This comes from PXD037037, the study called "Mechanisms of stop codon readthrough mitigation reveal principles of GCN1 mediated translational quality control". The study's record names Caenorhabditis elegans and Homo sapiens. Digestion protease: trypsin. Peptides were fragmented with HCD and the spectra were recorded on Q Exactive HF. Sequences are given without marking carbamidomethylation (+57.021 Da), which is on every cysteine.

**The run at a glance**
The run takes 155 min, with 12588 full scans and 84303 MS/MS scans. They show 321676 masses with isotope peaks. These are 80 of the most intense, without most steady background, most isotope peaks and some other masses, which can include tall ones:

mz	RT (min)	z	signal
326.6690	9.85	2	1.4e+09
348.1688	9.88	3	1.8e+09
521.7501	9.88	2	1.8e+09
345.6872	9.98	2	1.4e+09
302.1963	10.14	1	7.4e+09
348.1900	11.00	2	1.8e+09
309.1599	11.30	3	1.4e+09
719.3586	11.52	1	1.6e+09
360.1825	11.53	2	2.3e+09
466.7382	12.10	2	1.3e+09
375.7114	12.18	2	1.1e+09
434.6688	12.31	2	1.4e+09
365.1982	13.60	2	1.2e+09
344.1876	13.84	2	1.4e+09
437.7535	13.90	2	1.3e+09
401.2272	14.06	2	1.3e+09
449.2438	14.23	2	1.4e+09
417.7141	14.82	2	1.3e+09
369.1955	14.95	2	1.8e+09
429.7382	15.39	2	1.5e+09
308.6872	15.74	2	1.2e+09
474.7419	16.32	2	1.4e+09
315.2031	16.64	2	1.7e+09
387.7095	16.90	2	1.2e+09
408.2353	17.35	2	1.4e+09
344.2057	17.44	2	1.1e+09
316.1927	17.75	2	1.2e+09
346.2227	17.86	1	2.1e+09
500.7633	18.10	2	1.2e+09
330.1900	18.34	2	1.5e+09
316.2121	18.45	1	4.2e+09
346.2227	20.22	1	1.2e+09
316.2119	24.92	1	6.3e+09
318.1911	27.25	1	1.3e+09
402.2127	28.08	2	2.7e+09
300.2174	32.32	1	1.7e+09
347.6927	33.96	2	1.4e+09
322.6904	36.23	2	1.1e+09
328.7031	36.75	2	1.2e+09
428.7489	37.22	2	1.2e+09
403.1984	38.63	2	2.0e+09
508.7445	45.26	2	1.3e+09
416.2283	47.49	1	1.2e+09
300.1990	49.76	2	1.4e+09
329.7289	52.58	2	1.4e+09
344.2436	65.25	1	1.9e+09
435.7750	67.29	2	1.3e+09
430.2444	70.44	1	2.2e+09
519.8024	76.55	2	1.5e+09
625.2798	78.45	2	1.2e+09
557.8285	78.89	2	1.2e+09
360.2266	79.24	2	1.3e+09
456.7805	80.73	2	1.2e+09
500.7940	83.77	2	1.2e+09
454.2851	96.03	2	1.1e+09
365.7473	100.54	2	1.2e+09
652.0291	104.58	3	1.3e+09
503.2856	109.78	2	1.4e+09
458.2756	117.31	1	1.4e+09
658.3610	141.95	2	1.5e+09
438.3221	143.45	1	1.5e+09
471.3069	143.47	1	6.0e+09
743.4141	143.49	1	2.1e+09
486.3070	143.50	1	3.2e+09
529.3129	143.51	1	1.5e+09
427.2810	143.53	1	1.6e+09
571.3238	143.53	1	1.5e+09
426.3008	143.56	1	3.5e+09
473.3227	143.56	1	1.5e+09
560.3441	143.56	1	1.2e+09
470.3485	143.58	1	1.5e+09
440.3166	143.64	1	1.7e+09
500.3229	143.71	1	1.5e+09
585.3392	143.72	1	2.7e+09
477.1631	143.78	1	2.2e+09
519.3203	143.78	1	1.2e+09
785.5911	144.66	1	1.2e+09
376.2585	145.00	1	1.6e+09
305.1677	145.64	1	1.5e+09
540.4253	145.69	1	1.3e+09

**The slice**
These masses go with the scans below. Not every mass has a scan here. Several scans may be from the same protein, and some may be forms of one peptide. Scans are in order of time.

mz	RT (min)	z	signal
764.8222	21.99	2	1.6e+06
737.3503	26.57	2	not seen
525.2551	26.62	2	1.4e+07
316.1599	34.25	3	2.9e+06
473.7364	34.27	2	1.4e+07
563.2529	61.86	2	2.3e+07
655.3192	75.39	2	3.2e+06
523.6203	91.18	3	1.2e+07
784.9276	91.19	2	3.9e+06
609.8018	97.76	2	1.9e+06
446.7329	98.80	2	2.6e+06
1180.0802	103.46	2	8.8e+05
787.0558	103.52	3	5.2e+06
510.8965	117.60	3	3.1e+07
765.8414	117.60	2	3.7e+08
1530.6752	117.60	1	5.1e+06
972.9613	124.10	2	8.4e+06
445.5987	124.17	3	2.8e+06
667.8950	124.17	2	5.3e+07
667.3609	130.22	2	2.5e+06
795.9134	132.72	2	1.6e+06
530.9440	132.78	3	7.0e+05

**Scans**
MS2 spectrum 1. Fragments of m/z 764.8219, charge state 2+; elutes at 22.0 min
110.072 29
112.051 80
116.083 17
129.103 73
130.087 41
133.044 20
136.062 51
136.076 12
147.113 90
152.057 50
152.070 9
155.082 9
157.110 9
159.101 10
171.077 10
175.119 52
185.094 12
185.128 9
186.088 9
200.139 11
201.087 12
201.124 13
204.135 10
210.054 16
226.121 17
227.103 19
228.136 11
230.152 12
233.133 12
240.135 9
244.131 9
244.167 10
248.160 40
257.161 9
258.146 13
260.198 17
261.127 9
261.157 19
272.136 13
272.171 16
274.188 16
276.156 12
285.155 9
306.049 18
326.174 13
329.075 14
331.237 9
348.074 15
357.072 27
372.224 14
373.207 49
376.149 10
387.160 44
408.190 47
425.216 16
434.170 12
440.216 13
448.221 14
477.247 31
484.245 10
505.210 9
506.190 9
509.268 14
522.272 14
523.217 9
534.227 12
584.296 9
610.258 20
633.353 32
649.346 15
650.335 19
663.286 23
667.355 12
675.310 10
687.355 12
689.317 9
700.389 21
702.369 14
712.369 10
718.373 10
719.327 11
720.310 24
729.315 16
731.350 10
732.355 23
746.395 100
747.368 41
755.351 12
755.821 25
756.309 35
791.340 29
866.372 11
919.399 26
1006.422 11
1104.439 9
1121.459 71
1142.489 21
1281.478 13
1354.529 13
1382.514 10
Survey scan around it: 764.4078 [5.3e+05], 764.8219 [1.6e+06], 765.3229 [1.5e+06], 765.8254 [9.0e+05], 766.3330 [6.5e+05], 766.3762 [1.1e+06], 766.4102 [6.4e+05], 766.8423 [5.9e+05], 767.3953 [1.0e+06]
Assignment: RDDFEGAQSDCTK
Match probability: 0.99
Protein: UNC-45 (unc-45, G5EG62)
Annotated peaks: y1 147.113 | y1-H2O 129.103 | b10 1121.459 | y3 408.190 | b3 387.160 | y1-NH3 130.087 | y2 248.160 | prec-NH3²⁺ 756.309 | b7 791.340 | b8 919.399 | prec-H2O²⁺ 755.821 | y6-H2O 720.310 | b5 663.286 | y10 1142.489 | imm C(cam) 133.044 | y5 610.258 | y12-H2O 1354.529 | b2 272.136 | b11 1281.478 | y2-H2O 230.152 | b4 534.227 | y8 866.372 | b9 1006.422 | b12 1382.514 | y4-NH3 506.190 | y4 523.217 | b10-NH3 1104.439 | y4-H2O 505.210

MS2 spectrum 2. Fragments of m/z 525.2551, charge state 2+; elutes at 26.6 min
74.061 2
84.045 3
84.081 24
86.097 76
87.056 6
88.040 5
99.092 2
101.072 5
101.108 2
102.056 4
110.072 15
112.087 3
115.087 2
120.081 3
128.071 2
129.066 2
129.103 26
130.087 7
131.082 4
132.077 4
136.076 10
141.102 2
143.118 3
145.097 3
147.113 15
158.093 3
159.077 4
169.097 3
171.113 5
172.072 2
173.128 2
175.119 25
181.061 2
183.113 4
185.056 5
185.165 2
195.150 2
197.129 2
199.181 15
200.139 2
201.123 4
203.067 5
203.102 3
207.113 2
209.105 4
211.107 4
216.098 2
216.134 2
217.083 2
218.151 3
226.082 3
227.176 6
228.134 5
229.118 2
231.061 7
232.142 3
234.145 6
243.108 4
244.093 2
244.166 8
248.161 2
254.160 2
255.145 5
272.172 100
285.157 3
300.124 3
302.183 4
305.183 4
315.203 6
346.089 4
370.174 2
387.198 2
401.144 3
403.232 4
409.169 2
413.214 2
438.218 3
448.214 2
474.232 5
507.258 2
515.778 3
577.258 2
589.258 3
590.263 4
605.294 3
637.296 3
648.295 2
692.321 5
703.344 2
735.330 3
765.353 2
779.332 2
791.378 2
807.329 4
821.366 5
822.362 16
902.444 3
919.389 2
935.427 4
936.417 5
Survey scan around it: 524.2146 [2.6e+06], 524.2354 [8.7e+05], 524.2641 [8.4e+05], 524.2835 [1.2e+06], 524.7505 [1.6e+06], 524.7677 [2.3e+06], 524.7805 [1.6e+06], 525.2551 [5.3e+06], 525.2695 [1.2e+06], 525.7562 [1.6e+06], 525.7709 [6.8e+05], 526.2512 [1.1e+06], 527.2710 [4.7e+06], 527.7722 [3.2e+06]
Assignment: IGNQYSDPR
Match probability: 0.99
Protein: C-type LECtin (clec-63, O45444)
Annotated peaks: y2 272.172 | imm L/I 86.097 | y1 175.119 | imm Y 136.076 | imm N 87.056 | y4 474.232 | b2 171.113 | y8 936.417 | imm D 88.040 | int SD-H2O 185.056 | imm Q 101.072 | y2-NH3 255.145 | int SD 203.067 | int NQ 243.108 | y5 637.296 | imm Q-NH3 84.045 | b3 285.157 | y1-NH3 158.093 | imm R-NH3 112.087 | a2 143.118 | y3 387.198 | y8-NH3 919.389 | y6 765.353 | b4 413.214 | y2-H2O 254.160 | y3-NH3 370.174 | int GN 172.072

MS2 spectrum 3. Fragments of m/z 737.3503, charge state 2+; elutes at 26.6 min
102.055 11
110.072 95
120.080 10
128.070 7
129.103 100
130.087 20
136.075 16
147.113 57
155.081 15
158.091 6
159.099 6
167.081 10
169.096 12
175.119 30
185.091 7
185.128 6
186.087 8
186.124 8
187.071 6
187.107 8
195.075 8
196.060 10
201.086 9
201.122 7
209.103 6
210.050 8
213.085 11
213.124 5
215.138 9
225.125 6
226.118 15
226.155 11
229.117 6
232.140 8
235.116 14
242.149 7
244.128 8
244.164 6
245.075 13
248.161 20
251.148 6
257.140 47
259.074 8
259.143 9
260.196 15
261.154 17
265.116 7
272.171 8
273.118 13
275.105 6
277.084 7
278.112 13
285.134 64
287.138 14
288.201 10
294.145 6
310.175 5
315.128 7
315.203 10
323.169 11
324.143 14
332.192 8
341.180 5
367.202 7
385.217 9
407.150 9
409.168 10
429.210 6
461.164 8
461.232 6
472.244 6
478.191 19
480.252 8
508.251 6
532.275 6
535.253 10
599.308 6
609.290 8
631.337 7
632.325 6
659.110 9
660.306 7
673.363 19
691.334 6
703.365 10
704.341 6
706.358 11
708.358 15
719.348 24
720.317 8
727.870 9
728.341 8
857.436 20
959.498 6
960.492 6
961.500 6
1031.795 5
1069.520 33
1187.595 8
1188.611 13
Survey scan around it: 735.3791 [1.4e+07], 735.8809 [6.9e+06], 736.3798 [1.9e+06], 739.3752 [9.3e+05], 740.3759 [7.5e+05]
Assignment: EM[Oxidation]KPDPEVAEANK
Match probability: 0.99
Protein: UNC-45 (unc-45, G5EG62)
Annotated peaks: y1-H2O 129.103 | y1 147.113 | y10 1069.520 | y8 857.436 | y1-NH3 130.087 | y2 261.154 | a1 102.055 | b2-CH4SO 213.085 | y10²⁺ 535.253 | y2-NH3 244.128 | y3 332.192 | prec-H2O²⁺ 728.341 | b2-H2O 259.074 | b2 277.084 | y6 631.337 | y11²⁺ 599.308 | y5 532.275 | y4 461.232 | b3-CH4SO 341.180

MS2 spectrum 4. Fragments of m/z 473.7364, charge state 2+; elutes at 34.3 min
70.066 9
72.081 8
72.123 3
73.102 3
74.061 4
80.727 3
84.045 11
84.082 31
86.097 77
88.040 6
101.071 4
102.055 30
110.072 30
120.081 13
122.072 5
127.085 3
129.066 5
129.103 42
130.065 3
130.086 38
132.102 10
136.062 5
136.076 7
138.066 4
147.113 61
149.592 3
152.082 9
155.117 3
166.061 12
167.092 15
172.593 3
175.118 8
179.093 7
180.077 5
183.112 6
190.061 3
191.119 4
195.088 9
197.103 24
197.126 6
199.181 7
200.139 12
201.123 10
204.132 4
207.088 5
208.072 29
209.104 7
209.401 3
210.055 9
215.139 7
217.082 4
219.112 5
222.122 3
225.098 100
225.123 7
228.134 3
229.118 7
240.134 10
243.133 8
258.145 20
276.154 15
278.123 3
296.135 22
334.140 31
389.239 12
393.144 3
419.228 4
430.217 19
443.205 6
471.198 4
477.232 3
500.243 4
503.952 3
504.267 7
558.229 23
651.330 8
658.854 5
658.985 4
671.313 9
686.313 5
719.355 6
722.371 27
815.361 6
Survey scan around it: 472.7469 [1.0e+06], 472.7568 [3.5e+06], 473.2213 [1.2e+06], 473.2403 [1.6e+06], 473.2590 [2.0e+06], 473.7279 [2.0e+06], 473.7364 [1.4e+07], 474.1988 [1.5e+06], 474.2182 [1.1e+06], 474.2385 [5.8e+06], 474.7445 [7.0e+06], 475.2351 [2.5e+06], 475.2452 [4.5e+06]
Assignment: SHAFDLEK
Match probability: 0.99
Protein: Nicastrin (aph-2, Q23316)
Annotated peaks: b2 225.098 | imm L/I 86.097 | y1 147.113 | y1-H2O 129.103 | y1-NH3 130.086 | int AFD 334.140 | imm K-NH3 84.082 | imm H 110.072 | imm E 102.055 | y6 722.371 | a2 197.103 | b5 558.229 | b3 296.135 | y2-H2O 258.145 | y7²⁺ 430.217 | y2 276.154 | imm F 120.081 | y3 389.239 | imm E-H2O 84.045 | int DL-CO 201.123 | b6 671.313 | y5 651.330 | int LE 243.133 | int DL 229.118 | int LE-H2O 225.123 | y4 504.267 | int HA 209.104 | int LE-CO 215.139 | imm D 88.040 | b4 443.205 | b2-H2O 207.088 | int AF 219.112 | int HAFD 471.198 | int AF-CO 191.119 | b3-H2O 278.123

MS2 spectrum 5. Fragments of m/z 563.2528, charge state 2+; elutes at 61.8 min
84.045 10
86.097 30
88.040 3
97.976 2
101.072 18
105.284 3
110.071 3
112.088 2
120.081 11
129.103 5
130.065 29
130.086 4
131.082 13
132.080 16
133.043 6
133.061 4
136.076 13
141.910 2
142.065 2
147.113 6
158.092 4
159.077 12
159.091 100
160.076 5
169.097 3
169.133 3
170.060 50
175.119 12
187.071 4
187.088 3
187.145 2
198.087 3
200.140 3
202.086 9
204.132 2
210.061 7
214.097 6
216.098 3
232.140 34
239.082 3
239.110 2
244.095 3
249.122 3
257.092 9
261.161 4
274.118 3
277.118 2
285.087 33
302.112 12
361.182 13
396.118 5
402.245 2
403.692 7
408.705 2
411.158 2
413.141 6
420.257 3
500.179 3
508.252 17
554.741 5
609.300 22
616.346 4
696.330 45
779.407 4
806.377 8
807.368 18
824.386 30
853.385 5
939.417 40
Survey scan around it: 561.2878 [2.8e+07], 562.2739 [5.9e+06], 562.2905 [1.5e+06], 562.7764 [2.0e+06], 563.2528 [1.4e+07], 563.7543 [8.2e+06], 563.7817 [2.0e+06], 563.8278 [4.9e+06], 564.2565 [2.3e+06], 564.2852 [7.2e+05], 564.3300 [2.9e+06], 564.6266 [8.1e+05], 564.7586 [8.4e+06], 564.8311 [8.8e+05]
Assignment: WDQSTFEGR
Match probability: 0.99
Protein: Sidoreflexin (sfxn-1.5, Q22161)
Annotated peaks: imm W 159.091 | y6 696.330 | y8 939.417 | y2 232.140 | y7 824.386 | y5 609.300 | imm Q 101.072 | y7-NH3 807.368 | y4 508.252 | y3 361.182 | int EG-CO 159.077 | b2 302.112 | y1 175.119 | imm F 120.081 | imm E-H2O 84.045 | y7-H2O 806.377 | y7-H2O²⁺ 403.692 | b3-NH3 413.141 | prec-NH3²⁺ 554.741 | y1-NH3 158.092 | int EG 187.071 | imm D 88.040 | b4-NH3 500.179 | int QS 216.098 | int QS-H2O 198.087 | a2 274.118 | int TF 249.122 | int DQ 244.095 | imm R-NH3 112.088 | int FE 277.118

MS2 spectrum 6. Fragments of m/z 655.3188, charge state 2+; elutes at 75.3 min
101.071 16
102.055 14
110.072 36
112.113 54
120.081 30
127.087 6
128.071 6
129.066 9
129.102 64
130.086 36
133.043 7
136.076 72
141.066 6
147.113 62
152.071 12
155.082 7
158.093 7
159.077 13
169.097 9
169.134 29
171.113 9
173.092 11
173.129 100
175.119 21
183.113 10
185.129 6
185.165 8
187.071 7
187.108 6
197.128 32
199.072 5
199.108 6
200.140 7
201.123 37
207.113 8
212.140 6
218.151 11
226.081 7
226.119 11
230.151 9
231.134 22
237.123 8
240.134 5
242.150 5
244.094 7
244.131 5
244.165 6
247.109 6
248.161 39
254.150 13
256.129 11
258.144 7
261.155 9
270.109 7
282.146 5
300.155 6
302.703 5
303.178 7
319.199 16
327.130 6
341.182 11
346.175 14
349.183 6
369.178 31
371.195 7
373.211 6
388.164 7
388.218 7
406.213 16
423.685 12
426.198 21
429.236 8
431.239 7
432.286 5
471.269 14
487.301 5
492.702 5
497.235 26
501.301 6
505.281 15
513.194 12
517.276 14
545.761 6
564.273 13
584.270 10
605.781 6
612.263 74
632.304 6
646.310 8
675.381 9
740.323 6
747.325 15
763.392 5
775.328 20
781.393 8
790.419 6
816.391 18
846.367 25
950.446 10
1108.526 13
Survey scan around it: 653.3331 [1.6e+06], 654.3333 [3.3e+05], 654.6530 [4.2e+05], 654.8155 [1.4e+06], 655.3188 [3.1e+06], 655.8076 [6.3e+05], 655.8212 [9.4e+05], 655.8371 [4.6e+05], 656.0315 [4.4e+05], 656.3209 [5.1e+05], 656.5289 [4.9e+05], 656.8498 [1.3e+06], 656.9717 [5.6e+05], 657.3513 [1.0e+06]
Assignment: SIGTCDAVVGMAK selected as M+1
Match probability: 0.99
Protein: hydroxyacylglutathione hydrolase (CELE_Y17G7B.3, Q9XXJ1)
Annotated peaks: a2 173.129 | y1-H2O 129.102 | y1 147.113 | b2 201.123 | y1-NH3 130.086 | y4 406.213 | y5 505.281 | y11 1108.526 | b4-H2O 341.182 | y2 218.151 | b2-H2O 183.113 | y9 950.446 | a3 230.151 | y7 675.381 | prec-NH3²⁺ 646.310 | y2-H2O 200.140 | imm C(cam) 133.043 | b3 258.144 | y11-H2O²⁺ 545.761 | y8 790.419 | b3-H2O 240.134

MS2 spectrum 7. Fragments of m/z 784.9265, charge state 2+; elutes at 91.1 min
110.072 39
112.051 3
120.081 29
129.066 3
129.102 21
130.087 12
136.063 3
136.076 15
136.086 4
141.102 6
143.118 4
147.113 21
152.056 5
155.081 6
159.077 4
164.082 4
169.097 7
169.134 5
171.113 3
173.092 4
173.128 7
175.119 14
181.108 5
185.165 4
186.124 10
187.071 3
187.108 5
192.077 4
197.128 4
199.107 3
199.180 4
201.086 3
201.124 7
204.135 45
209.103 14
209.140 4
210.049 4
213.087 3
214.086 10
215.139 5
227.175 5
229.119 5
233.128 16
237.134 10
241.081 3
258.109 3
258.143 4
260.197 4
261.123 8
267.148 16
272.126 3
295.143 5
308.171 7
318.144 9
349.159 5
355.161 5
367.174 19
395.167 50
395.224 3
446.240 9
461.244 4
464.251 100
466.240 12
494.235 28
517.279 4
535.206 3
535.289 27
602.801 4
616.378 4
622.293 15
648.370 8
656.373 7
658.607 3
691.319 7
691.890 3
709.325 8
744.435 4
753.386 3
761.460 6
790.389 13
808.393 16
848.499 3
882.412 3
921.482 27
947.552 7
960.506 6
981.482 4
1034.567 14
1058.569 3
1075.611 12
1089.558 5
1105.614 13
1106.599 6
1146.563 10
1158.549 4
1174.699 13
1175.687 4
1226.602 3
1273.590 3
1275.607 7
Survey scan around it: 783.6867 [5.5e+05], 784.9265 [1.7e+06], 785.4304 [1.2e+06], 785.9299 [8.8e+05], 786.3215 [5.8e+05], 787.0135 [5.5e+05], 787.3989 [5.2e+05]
Assignment: ADAHVQSVLLAPYGK
Match probability: 0.99
Protein: Nicastrin (aph-2, Q23316)
Annotated peaks: y4 464.251 | b4 395.167 | y2 204.135 | imm H 110.072 | b5 494.235 | y5 535.289 | b9 921.482 | y1 147.113 | y1-H2O 129.102 | a4 367.174 | b8 808.393 | int PY-CO 233.128 | b6 622.293 | imm Y 136.076 | int AH 209.103 | b10 1034.567 | b11 1105.614 | b8-H2O 790.389 | y11 1174.699 | a5 466.240 | y1-NH3 130.087 | y10 1075.611 | y2-H2O 186.124 | int HV 237.134 | int PYG 318.144 | y4-H2O 446.240 | b7 709.325 | int PY 261.123 | y6 648.370 | int AHV 308.171 | b7-H2O 691.319 | int AP 169.097 | y9 947.552 | y12²⁺ 656.373 | int AP-CO 141.102 | y7 761.460 | y2-NH3 187.108 | int LL 227.175 | b7²⁺ 355.161 | int AH-CO 181.108 | int LL-CO 199.180 | b9²⁺ 461.244 | int HV-CO 209.140 | a2 159.077 | y7-NH3 744.435 | b2 187.071 | b3 258.109 | y10-NH3 1058.569 | y13²⁺ 691.890

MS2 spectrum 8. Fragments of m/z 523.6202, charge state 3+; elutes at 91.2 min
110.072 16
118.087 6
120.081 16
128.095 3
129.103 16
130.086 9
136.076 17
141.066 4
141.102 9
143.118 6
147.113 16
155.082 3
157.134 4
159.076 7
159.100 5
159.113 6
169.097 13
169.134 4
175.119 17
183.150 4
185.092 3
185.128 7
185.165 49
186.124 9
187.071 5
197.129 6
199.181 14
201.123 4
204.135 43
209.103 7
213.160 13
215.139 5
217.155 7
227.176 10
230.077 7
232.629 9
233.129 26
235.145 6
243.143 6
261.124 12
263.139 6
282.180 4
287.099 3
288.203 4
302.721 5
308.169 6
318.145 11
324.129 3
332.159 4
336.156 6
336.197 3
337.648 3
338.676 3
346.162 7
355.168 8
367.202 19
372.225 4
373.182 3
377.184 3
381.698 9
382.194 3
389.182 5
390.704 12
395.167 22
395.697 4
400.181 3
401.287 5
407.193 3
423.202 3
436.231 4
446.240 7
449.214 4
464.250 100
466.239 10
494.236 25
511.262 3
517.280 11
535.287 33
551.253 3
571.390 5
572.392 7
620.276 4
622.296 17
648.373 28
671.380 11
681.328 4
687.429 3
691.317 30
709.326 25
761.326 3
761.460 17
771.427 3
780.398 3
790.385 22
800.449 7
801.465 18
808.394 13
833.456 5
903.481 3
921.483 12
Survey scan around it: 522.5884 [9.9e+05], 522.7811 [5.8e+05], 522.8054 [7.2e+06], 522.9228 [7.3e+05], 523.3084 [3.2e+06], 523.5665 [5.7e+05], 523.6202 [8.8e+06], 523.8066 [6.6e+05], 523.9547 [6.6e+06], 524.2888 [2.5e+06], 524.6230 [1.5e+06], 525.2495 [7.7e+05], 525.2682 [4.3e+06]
Same neutral mass as scan 7, in a different charge state and at about the same time. Recurring here: scan 7's b8, b9, y1, y2, y4, y5, y6 and y7.
Assignment: ADAHVQSVLLAPYGK
Match probability: 0.99
Protein: Nicastrin (aph-2, Q23316)
Annotated peaks: y4 464.250 | int VL-CO 185.165 | y2 204.135 | y5 535.287 | b7-H2O 691.317 | y6 648.373 | int PY-CO 233.129 | b7 709.326 | b5 494.236 | b4 395.167 | b8-H2O 790.385 | y3 367.202 | imm Y 136.076 | y7 761.460 | b6 622.296 | imm H 110.072 | y1-H2O 129.103 | y1 147.113 | int LL-CO 199.181 | int AP 169.097 | b8 808.394 | int VL 213.160 | int PY 261.124 | b9 921.483 | int PYG 318.145 | a5 466.239 | int LL 227.176 | y2-H2O 186.124 | y1-NH3 130.086 | y4²⁺ 232.629 | int AP-CO 141.102 | b7²⁺ 355.168 | y4-H2O 446.240 | int AH 209.103 | a2 159.076 | b7-H2O²⁺ 346.162 | int LA 185.128 | int AHV 308.169 | b2 187.071 | int APYG 389.182 | b8-H2O²⁺ 395.697 | int LA-CO 157.134 | int APY 332.159 | int AHVQ 436.231 | a7 681.328 | int LAP 282.180 | a8 780.398 | int DAH 324.129 | int DAHV 423.202

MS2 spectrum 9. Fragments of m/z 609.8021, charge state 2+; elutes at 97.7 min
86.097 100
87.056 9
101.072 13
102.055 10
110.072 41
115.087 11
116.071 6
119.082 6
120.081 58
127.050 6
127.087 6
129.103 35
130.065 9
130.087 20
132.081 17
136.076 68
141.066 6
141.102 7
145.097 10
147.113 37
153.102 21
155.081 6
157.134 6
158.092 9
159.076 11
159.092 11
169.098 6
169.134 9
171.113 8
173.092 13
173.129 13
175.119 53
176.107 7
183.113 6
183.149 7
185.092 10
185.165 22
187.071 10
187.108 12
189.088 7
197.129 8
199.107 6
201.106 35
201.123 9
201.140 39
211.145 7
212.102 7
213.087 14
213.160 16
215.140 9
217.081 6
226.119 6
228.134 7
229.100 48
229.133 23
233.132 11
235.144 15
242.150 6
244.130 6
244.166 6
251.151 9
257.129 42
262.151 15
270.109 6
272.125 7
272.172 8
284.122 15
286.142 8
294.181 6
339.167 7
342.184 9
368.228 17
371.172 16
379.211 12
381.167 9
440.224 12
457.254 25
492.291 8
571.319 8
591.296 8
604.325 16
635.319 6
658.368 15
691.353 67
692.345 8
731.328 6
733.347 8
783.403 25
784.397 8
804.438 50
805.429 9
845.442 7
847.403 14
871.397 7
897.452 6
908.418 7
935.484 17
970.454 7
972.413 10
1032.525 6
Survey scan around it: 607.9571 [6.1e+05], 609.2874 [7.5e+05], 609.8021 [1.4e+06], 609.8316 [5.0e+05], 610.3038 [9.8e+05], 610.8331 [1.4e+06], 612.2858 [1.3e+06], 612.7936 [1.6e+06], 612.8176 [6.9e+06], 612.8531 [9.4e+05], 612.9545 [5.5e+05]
Assignment: ADPMISFPGQR
Match probability: 0.99
Protein: UNC-45 (unc-45, G5EG62)
Annotated peaks: imm L/I 86.097 | y6 691.353 | imm F 120.081 | y1 175.119 | y7 804.438 | y4 457.254 | y8 935.484 | y5 604.325 | b3 284.122 | imm Q 101.072 | y4-NH3 440.224 | a2 159.076 | b2 187.071 | y1-NH3 158.092 | int PMI 342.184 | y9 1032.525

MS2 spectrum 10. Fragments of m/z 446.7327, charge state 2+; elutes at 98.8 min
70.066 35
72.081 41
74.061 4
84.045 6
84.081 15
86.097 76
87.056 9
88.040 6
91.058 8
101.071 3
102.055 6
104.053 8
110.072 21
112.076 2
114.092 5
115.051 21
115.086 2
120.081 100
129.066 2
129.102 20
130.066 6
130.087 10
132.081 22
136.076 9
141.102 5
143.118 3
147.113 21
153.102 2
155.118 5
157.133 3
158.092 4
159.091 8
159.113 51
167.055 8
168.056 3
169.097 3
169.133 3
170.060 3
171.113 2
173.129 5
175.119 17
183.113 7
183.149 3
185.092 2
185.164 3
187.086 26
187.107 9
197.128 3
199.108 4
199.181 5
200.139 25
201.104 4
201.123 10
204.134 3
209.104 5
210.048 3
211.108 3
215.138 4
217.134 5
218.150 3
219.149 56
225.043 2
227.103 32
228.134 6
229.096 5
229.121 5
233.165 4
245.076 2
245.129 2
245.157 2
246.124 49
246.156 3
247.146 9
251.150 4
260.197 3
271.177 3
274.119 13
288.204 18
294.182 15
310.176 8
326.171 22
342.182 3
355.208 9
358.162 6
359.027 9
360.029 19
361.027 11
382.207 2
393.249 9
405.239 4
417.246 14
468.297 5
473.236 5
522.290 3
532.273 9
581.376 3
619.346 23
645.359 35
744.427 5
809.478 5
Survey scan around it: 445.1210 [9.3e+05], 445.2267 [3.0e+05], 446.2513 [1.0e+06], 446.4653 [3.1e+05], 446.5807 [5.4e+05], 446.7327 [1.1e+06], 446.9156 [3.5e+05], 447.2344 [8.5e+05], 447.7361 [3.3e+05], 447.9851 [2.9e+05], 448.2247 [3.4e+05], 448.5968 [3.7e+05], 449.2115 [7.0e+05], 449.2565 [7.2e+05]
Assignment: SWPEVFK
Match probability: 0.95
Protein: UNC-45 (unc-45, G5EG62)
Annotated peaks: imm F 120.081 | a2 246.124 | imm V 72.081 | imm P 70.066 | y5 619.346 | int PEV 326.171 | y1 147.113 | y1-H2O 129.102 | y2 294.182 | imm K-NH3 84.081 | b2 274.119 | y1-NH3 130.087 | y3 393.249 | imm W 159.091 | y5²⁺ 310.176 | imm E 102.055 | imm E-H2O 84.045 | int PEVF 473.236 | y4 522.290

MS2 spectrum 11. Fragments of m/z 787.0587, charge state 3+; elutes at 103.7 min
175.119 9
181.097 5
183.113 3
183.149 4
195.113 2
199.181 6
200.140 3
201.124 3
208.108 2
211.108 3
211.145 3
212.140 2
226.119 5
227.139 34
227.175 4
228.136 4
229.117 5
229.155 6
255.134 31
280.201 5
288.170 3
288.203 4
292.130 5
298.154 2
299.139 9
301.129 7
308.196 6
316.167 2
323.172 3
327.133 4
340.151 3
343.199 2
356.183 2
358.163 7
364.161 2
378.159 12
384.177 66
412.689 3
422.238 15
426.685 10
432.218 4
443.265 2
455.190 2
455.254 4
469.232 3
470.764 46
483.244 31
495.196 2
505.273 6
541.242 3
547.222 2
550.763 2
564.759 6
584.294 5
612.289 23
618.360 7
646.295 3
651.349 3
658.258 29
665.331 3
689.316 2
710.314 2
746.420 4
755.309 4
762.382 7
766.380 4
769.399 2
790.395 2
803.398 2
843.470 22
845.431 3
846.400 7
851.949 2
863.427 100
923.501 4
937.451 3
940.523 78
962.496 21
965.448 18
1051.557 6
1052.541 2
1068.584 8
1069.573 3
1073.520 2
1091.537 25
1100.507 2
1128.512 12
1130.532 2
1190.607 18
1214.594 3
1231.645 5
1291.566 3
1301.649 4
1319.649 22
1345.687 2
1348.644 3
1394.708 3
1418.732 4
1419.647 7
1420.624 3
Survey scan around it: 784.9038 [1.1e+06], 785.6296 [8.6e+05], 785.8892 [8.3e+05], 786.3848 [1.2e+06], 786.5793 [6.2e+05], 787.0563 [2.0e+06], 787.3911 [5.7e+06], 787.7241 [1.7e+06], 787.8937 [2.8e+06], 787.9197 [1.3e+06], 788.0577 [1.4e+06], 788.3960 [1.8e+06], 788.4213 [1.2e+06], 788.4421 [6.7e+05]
Assignment: YHN[Deamidated]GGQPPIYYQPPQITQTR
Match probability: 0.90
Runners-up: YHNGGQ[Deamidated]PPIYYQPPQITQTR (0.05)
Protein: Membrane protein BRI3 (CELE_F11G11.5, P91245)
Annotated peaks, assuming the first: y8 940.523 | y8²⁺ 470.764 | b6 658.258 | y7 843.470 | b9 965.448 | y7²⁺ 422.238 | b7²⁺ 378.159 | b10 1128.512 | b8²⁺ 426.685 | y1 175.119 | y9 1068.584 | int PPIYYQ 762.382 | b2 301.129 | b12 1419.647 | y5 618.360 | y9-NH3 1051.557 | y4 505.273 | int PPI 308.196 | b10²⁺ 564.759 | y10 1231.645 | y8-NH3 923.501 | b7 755.309 | y6 746.420 | b11 1291.566 | y11 1394.708 | int PIYYQ 665.331 | a9 937.451 | b11²⁺ 646.295 | int QPP 323.172 | b12²⁺ 710.314 | int YYQ 455.190 | int QIT 343.199

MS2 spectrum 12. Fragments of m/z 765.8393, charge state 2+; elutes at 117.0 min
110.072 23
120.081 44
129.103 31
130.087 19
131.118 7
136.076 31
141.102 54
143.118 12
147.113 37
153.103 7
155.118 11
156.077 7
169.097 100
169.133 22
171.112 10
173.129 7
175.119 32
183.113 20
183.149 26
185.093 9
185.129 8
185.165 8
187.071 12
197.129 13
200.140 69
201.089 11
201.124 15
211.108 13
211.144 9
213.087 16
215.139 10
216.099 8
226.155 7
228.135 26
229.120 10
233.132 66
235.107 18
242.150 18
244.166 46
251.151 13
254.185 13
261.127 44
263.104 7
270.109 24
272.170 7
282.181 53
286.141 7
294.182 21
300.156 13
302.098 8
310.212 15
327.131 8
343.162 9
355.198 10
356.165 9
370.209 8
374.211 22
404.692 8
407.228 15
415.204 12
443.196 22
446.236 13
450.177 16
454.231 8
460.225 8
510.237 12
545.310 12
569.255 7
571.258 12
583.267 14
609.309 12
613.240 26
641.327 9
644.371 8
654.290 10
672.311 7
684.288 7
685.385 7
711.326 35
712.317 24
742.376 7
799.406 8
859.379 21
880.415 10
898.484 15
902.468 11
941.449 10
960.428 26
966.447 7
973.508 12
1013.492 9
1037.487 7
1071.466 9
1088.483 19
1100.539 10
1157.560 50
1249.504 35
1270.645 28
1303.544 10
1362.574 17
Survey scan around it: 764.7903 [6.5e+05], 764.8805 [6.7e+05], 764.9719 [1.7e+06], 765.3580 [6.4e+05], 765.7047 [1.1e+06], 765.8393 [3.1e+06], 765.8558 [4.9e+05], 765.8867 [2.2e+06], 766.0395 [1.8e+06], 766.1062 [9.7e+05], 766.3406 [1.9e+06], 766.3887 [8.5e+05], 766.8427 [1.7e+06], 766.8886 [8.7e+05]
Assignment: NLDSCWNSFYPK
Match probability: 0.99
Protein: Nicastrin (aph-2, Q23316)
Annotated peaks: a2 200.140 | y2 244.166 | imm F 120.081 | y1 147.113 | imm Y 136.076 | y1-H2O 129.103 | b2 228.135 | y1-NH3 130.087 | y3 407.228 | b2-NH3 211.108 | y10 1303.544 | y7 941.449 | b3 343.162 | y5 641.327 | y2-H2O 226.155

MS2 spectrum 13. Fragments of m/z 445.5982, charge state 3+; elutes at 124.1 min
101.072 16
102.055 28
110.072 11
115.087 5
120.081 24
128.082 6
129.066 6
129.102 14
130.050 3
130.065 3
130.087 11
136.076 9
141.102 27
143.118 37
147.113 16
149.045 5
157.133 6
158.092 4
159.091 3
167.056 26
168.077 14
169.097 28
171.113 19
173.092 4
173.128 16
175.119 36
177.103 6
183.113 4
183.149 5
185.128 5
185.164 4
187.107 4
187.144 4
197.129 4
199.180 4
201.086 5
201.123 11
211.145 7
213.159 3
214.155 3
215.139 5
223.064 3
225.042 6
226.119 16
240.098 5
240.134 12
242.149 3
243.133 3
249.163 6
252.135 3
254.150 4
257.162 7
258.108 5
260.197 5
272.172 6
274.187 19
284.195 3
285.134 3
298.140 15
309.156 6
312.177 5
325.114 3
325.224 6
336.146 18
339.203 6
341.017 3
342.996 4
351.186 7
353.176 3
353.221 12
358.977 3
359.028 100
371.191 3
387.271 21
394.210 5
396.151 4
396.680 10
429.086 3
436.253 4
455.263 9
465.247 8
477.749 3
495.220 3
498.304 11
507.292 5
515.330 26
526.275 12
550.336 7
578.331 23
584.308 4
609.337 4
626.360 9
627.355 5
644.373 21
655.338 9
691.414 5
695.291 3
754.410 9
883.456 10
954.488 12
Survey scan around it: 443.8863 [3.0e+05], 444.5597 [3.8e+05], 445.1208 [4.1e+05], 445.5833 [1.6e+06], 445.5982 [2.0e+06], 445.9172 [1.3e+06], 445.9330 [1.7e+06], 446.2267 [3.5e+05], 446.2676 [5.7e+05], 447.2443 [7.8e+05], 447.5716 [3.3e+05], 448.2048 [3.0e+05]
Assignment: LPQPAAIEQIVR
Match probability: 0.99
Protein: Membrane protein BRI3 (CELE_F11G11.5, P91245)
Annotated peaks: y1 175.119 | imm E 102.055 | y4 515.330 | b6 578.331 | y5 644.373 | y3 387.271 | y2 274.187 | imm Q 101.072 | int PAA 240.134 | int PAAI 353.221 | y4-NH3 498.304 | y5-H2O 626.360 | int PQPAA 465.247 | b2 211.145 | y2-NH3 257.162 | a6 550.336 | b3 339.203 | b5 507.292 | b7 691.414 | int PQPA 394.210 | a2 183.149 | b4 436.253 | y1-NH3 158.092 | int IEQ 371.191

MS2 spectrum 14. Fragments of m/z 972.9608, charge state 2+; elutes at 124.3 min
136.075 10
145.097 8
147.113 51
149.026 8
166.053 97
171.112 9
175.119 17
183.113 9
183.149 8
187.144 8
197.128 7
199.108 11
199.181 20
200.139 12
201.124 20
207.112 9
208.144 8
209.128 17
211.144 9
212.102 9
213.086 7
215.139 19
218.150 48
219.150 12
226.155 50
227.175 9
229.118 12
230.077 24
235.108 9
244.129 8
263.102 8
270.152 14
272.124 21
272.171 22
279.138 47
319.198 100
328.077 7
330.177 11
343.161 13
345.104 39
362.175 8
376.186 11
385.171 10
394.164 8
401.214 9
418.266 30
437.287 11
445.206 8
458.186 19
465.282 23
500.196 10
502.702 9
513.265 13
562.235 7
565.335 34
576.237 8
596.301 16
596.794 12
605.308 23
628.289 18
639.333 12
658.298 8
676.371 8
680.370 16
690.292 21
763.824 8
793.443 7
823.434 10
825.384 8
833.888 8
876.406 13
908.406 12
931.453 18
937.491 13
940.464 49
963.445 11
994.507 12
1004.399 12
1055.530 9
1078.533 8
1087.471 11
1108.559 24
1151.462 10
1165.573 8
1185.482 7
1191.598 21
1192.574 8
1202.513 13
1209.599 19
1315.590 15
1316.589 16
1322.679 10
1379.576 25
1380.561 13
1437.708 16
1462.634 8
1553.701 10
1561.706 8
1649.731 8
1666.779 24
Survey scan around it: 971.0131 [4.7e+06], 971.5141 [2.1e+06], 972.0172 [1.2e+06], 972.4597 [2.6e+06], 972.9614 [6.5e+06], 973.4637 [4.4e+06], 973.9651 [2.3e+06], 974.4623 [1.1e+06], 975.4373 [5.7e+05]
Assignment: unassigned

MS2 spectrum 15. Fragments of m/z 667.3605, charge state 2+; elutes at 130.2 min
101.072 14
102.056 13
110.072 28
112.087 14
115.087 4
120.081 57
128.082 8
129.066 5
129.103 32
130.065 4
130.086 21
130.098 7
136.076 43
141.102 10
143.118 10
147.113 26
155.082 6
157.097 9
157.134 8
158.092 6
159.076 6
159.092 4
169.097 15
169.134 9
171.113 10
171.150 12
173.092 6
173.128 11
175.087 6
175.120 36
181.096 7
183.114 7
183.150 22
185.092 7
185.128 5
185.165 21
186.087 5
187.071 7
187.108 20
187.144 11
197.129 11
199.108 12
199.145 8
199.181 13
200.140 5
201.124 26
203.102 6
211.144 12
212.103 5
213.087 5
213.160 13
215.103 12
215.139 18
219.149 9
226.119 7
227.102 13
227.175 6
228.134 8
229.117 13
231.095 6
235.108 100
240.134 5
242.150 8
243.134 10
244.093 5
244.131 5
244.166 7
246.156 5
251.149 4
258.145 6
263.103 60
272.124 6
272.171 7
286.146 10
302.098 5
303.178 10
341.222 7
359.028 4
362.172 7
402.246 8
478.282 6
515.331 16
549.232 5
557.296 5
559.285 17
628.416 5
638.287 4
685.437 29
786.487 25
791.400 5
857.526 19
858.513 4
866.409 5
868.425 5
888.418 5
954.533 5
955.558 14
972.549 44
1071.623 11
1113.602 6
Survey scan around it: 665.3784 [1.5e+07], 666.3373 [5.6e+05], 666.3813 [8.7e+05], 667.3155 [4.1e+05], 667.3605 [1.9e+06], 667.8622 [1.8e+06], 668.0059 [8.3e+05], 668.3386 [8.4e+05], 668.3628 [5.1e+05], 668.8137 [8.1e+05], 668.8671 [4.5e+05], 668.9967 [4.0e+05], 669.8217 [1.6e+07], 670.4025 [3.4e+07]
Assignment: DFVDATGILVQR
Match probability: 0.99
Protein: UNC-45 (unc-45, G5EG62)
Annotated peaks: a2 235.108 | b2 263.103 | imm F 120.081 | y9 972.549 | y1 175.120 | y6 685.437 | y7 786.487 | y8 857.526 | y4 515.331 | imm R-NH3 112.087 | imm Q 101.072 | y10 1071.623 | y2 303.178 | y3 402.246 | int LVQ 341.222 | b3 362.172 | y1-NH3 158.092 | y9-H2O 954.533 | y5 628.416

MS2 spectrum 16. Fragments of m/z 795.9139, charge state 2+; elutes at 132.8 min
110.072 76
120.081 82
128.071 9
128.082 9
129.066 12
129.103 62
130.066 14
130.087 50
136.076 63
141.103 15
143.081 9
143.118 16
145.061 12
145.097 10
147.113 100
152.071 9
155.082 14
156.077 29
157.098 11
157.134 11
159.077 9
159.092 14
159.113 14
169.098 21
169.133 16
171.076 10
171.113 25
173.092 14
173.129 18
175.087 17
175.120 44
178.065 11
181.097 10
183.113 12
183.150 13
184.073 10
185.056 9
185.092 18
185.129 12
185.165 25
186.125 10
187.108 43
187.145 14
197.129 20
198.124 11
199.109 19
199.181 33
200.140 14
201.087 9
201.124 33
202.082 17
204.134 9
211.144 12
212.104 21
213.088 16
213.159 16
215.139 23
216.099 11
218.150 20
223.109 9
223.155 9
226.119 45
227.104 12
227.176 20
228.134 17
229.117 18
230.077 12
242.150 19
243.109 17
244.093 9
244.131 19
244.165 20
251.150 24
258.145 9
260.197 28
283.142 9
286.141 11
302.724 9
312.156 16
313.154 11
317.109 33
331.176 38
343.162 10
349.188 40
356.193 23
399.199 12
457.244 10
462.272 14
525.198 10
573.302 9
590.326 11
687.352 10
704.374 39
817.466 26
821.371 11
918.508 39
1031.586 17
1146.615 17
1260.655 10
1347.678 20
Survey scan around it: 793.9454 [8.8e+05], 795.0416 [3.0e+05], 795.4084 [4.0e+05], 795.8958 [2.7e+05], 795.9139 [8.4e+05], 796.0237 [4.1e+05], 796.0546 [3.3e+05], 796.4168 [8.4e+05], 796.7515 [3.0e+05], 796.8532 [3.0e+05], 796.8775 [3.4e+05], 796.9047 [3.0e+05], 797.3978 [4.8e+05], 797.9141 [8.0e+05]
Assignment: GSVSNDLTLNQLW[Oxidation]K
Match probability: 0.90
Protein: Sidoreflexin (sfxn-1.5, Q22161)
Annotated peaks: y1 147.113 | y1-H2O 129.103 | y1-NH3 130.087 | b3-H2O 226.119 | y2 349.188 | y5 704.374 | y7 918.508 | y2-H2O 331.176 | int SND 317.109 | y6 817.466 | int LNQ 356.193 | y11 1347.678 | b3 244.131 | y8 1031.586 | y9 1146.615 | y3 462.272 | imm W 159.092 | b2 145.061 | b4-H2O 313.154 | y4 590.326 | int TLNQ 457.244 | y5-NH3 687.352 | y10 1260.655 | int NDL 343.162 | y4-NH3 573.302

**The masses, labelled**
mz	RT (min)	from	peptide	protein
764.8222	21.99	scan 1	RDDFEGAQSDCTK	unc-45
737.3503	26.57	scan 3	EM[Oxidation]KPDPEVAEANK	unc-45
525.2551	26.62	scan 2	IGNQYSDPR	clec-63
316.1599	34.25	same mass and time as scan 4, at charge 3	SHAFDLEK	aph-2
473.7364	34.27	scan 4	SHAFDLEK	aph-2
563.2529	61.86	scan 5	WDQSTFEGR	sfxn-1.5
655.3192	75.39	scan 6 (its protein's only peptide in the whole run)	SIGTCDAVVGMAK selected as M+1	hydroxyacylglutathione hydrolase (Q9XXJ1) (rests on one peptide)
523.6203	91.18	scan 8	ADAHVQSVLLAPYGK	aph-2
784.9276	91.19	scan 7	ADAHVQSVLLAPYGK	aph-2
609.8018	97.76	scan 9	ADPMISFPGQR	unc-45
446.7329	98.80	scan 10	SWPEVFK	unc-45
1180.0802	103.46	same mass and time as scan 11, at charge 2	YHN[Deamidated]GGQPPIYYQPPQITQTR (site uncertain)	Membrane protein BRI3 (P91245)
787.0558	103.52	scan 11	YHN[Deamidated]GGQPPIYYQPPQITQTR (site uncertain)	Membrane protein BRI3 (P91245)
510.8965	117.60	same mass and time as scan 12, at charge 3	NLDSCWNSFYPK	aph-2
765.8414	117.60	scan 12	NLDSCWNSFYPK	aph-2
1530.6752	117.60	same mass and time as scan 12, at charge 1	NLDSCWNSFYPK	aph-2
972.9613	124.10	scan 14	unassigned	-
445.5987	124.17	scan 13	LPQPAAIEQIVR	Membrane protein BRI3 (P91245)
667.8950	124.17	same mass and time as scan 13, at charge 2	LPQPAAIEQIVR	Membrane protein BRI3 (P91245)
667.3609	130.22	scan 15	DFVDATGILVQR	unc-45
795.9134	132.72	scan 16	GSVSNDLTLNQLW[Oxidation]K	sfxn-1.5
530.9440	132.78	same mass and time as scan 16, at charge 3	GSVSNDLTLNQLW[Oxidation]K	sfxn-1.5

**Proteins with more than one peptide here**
- Scans 1, 3, 9, 10 and 15: 5 peptides of UNC-45 (unc-45, G5EG62). These scans cover residues 60-72, 251-262, 275-287, 718-728 and 862-868 of its 961 residues.
- Scans 4, 7, 8 and 12: 3 peptides of Nicastrin (aph-2, Q23316). These scans cover residues 69-80, 426-433 and 452-466 of its 723 residues.
- Scans 5 and 16: 2 peptides of Sidoreflexin (sfxn-1.5, Q22161). These scans cover residues 19-27 and 60-73 of its 324 residues.
- Scans 11 and 13: 2 peptides of Membrane protein BRI3 (CELE_F11G11.5, P91245). These scans cover residues 117-148 of its 223 residues.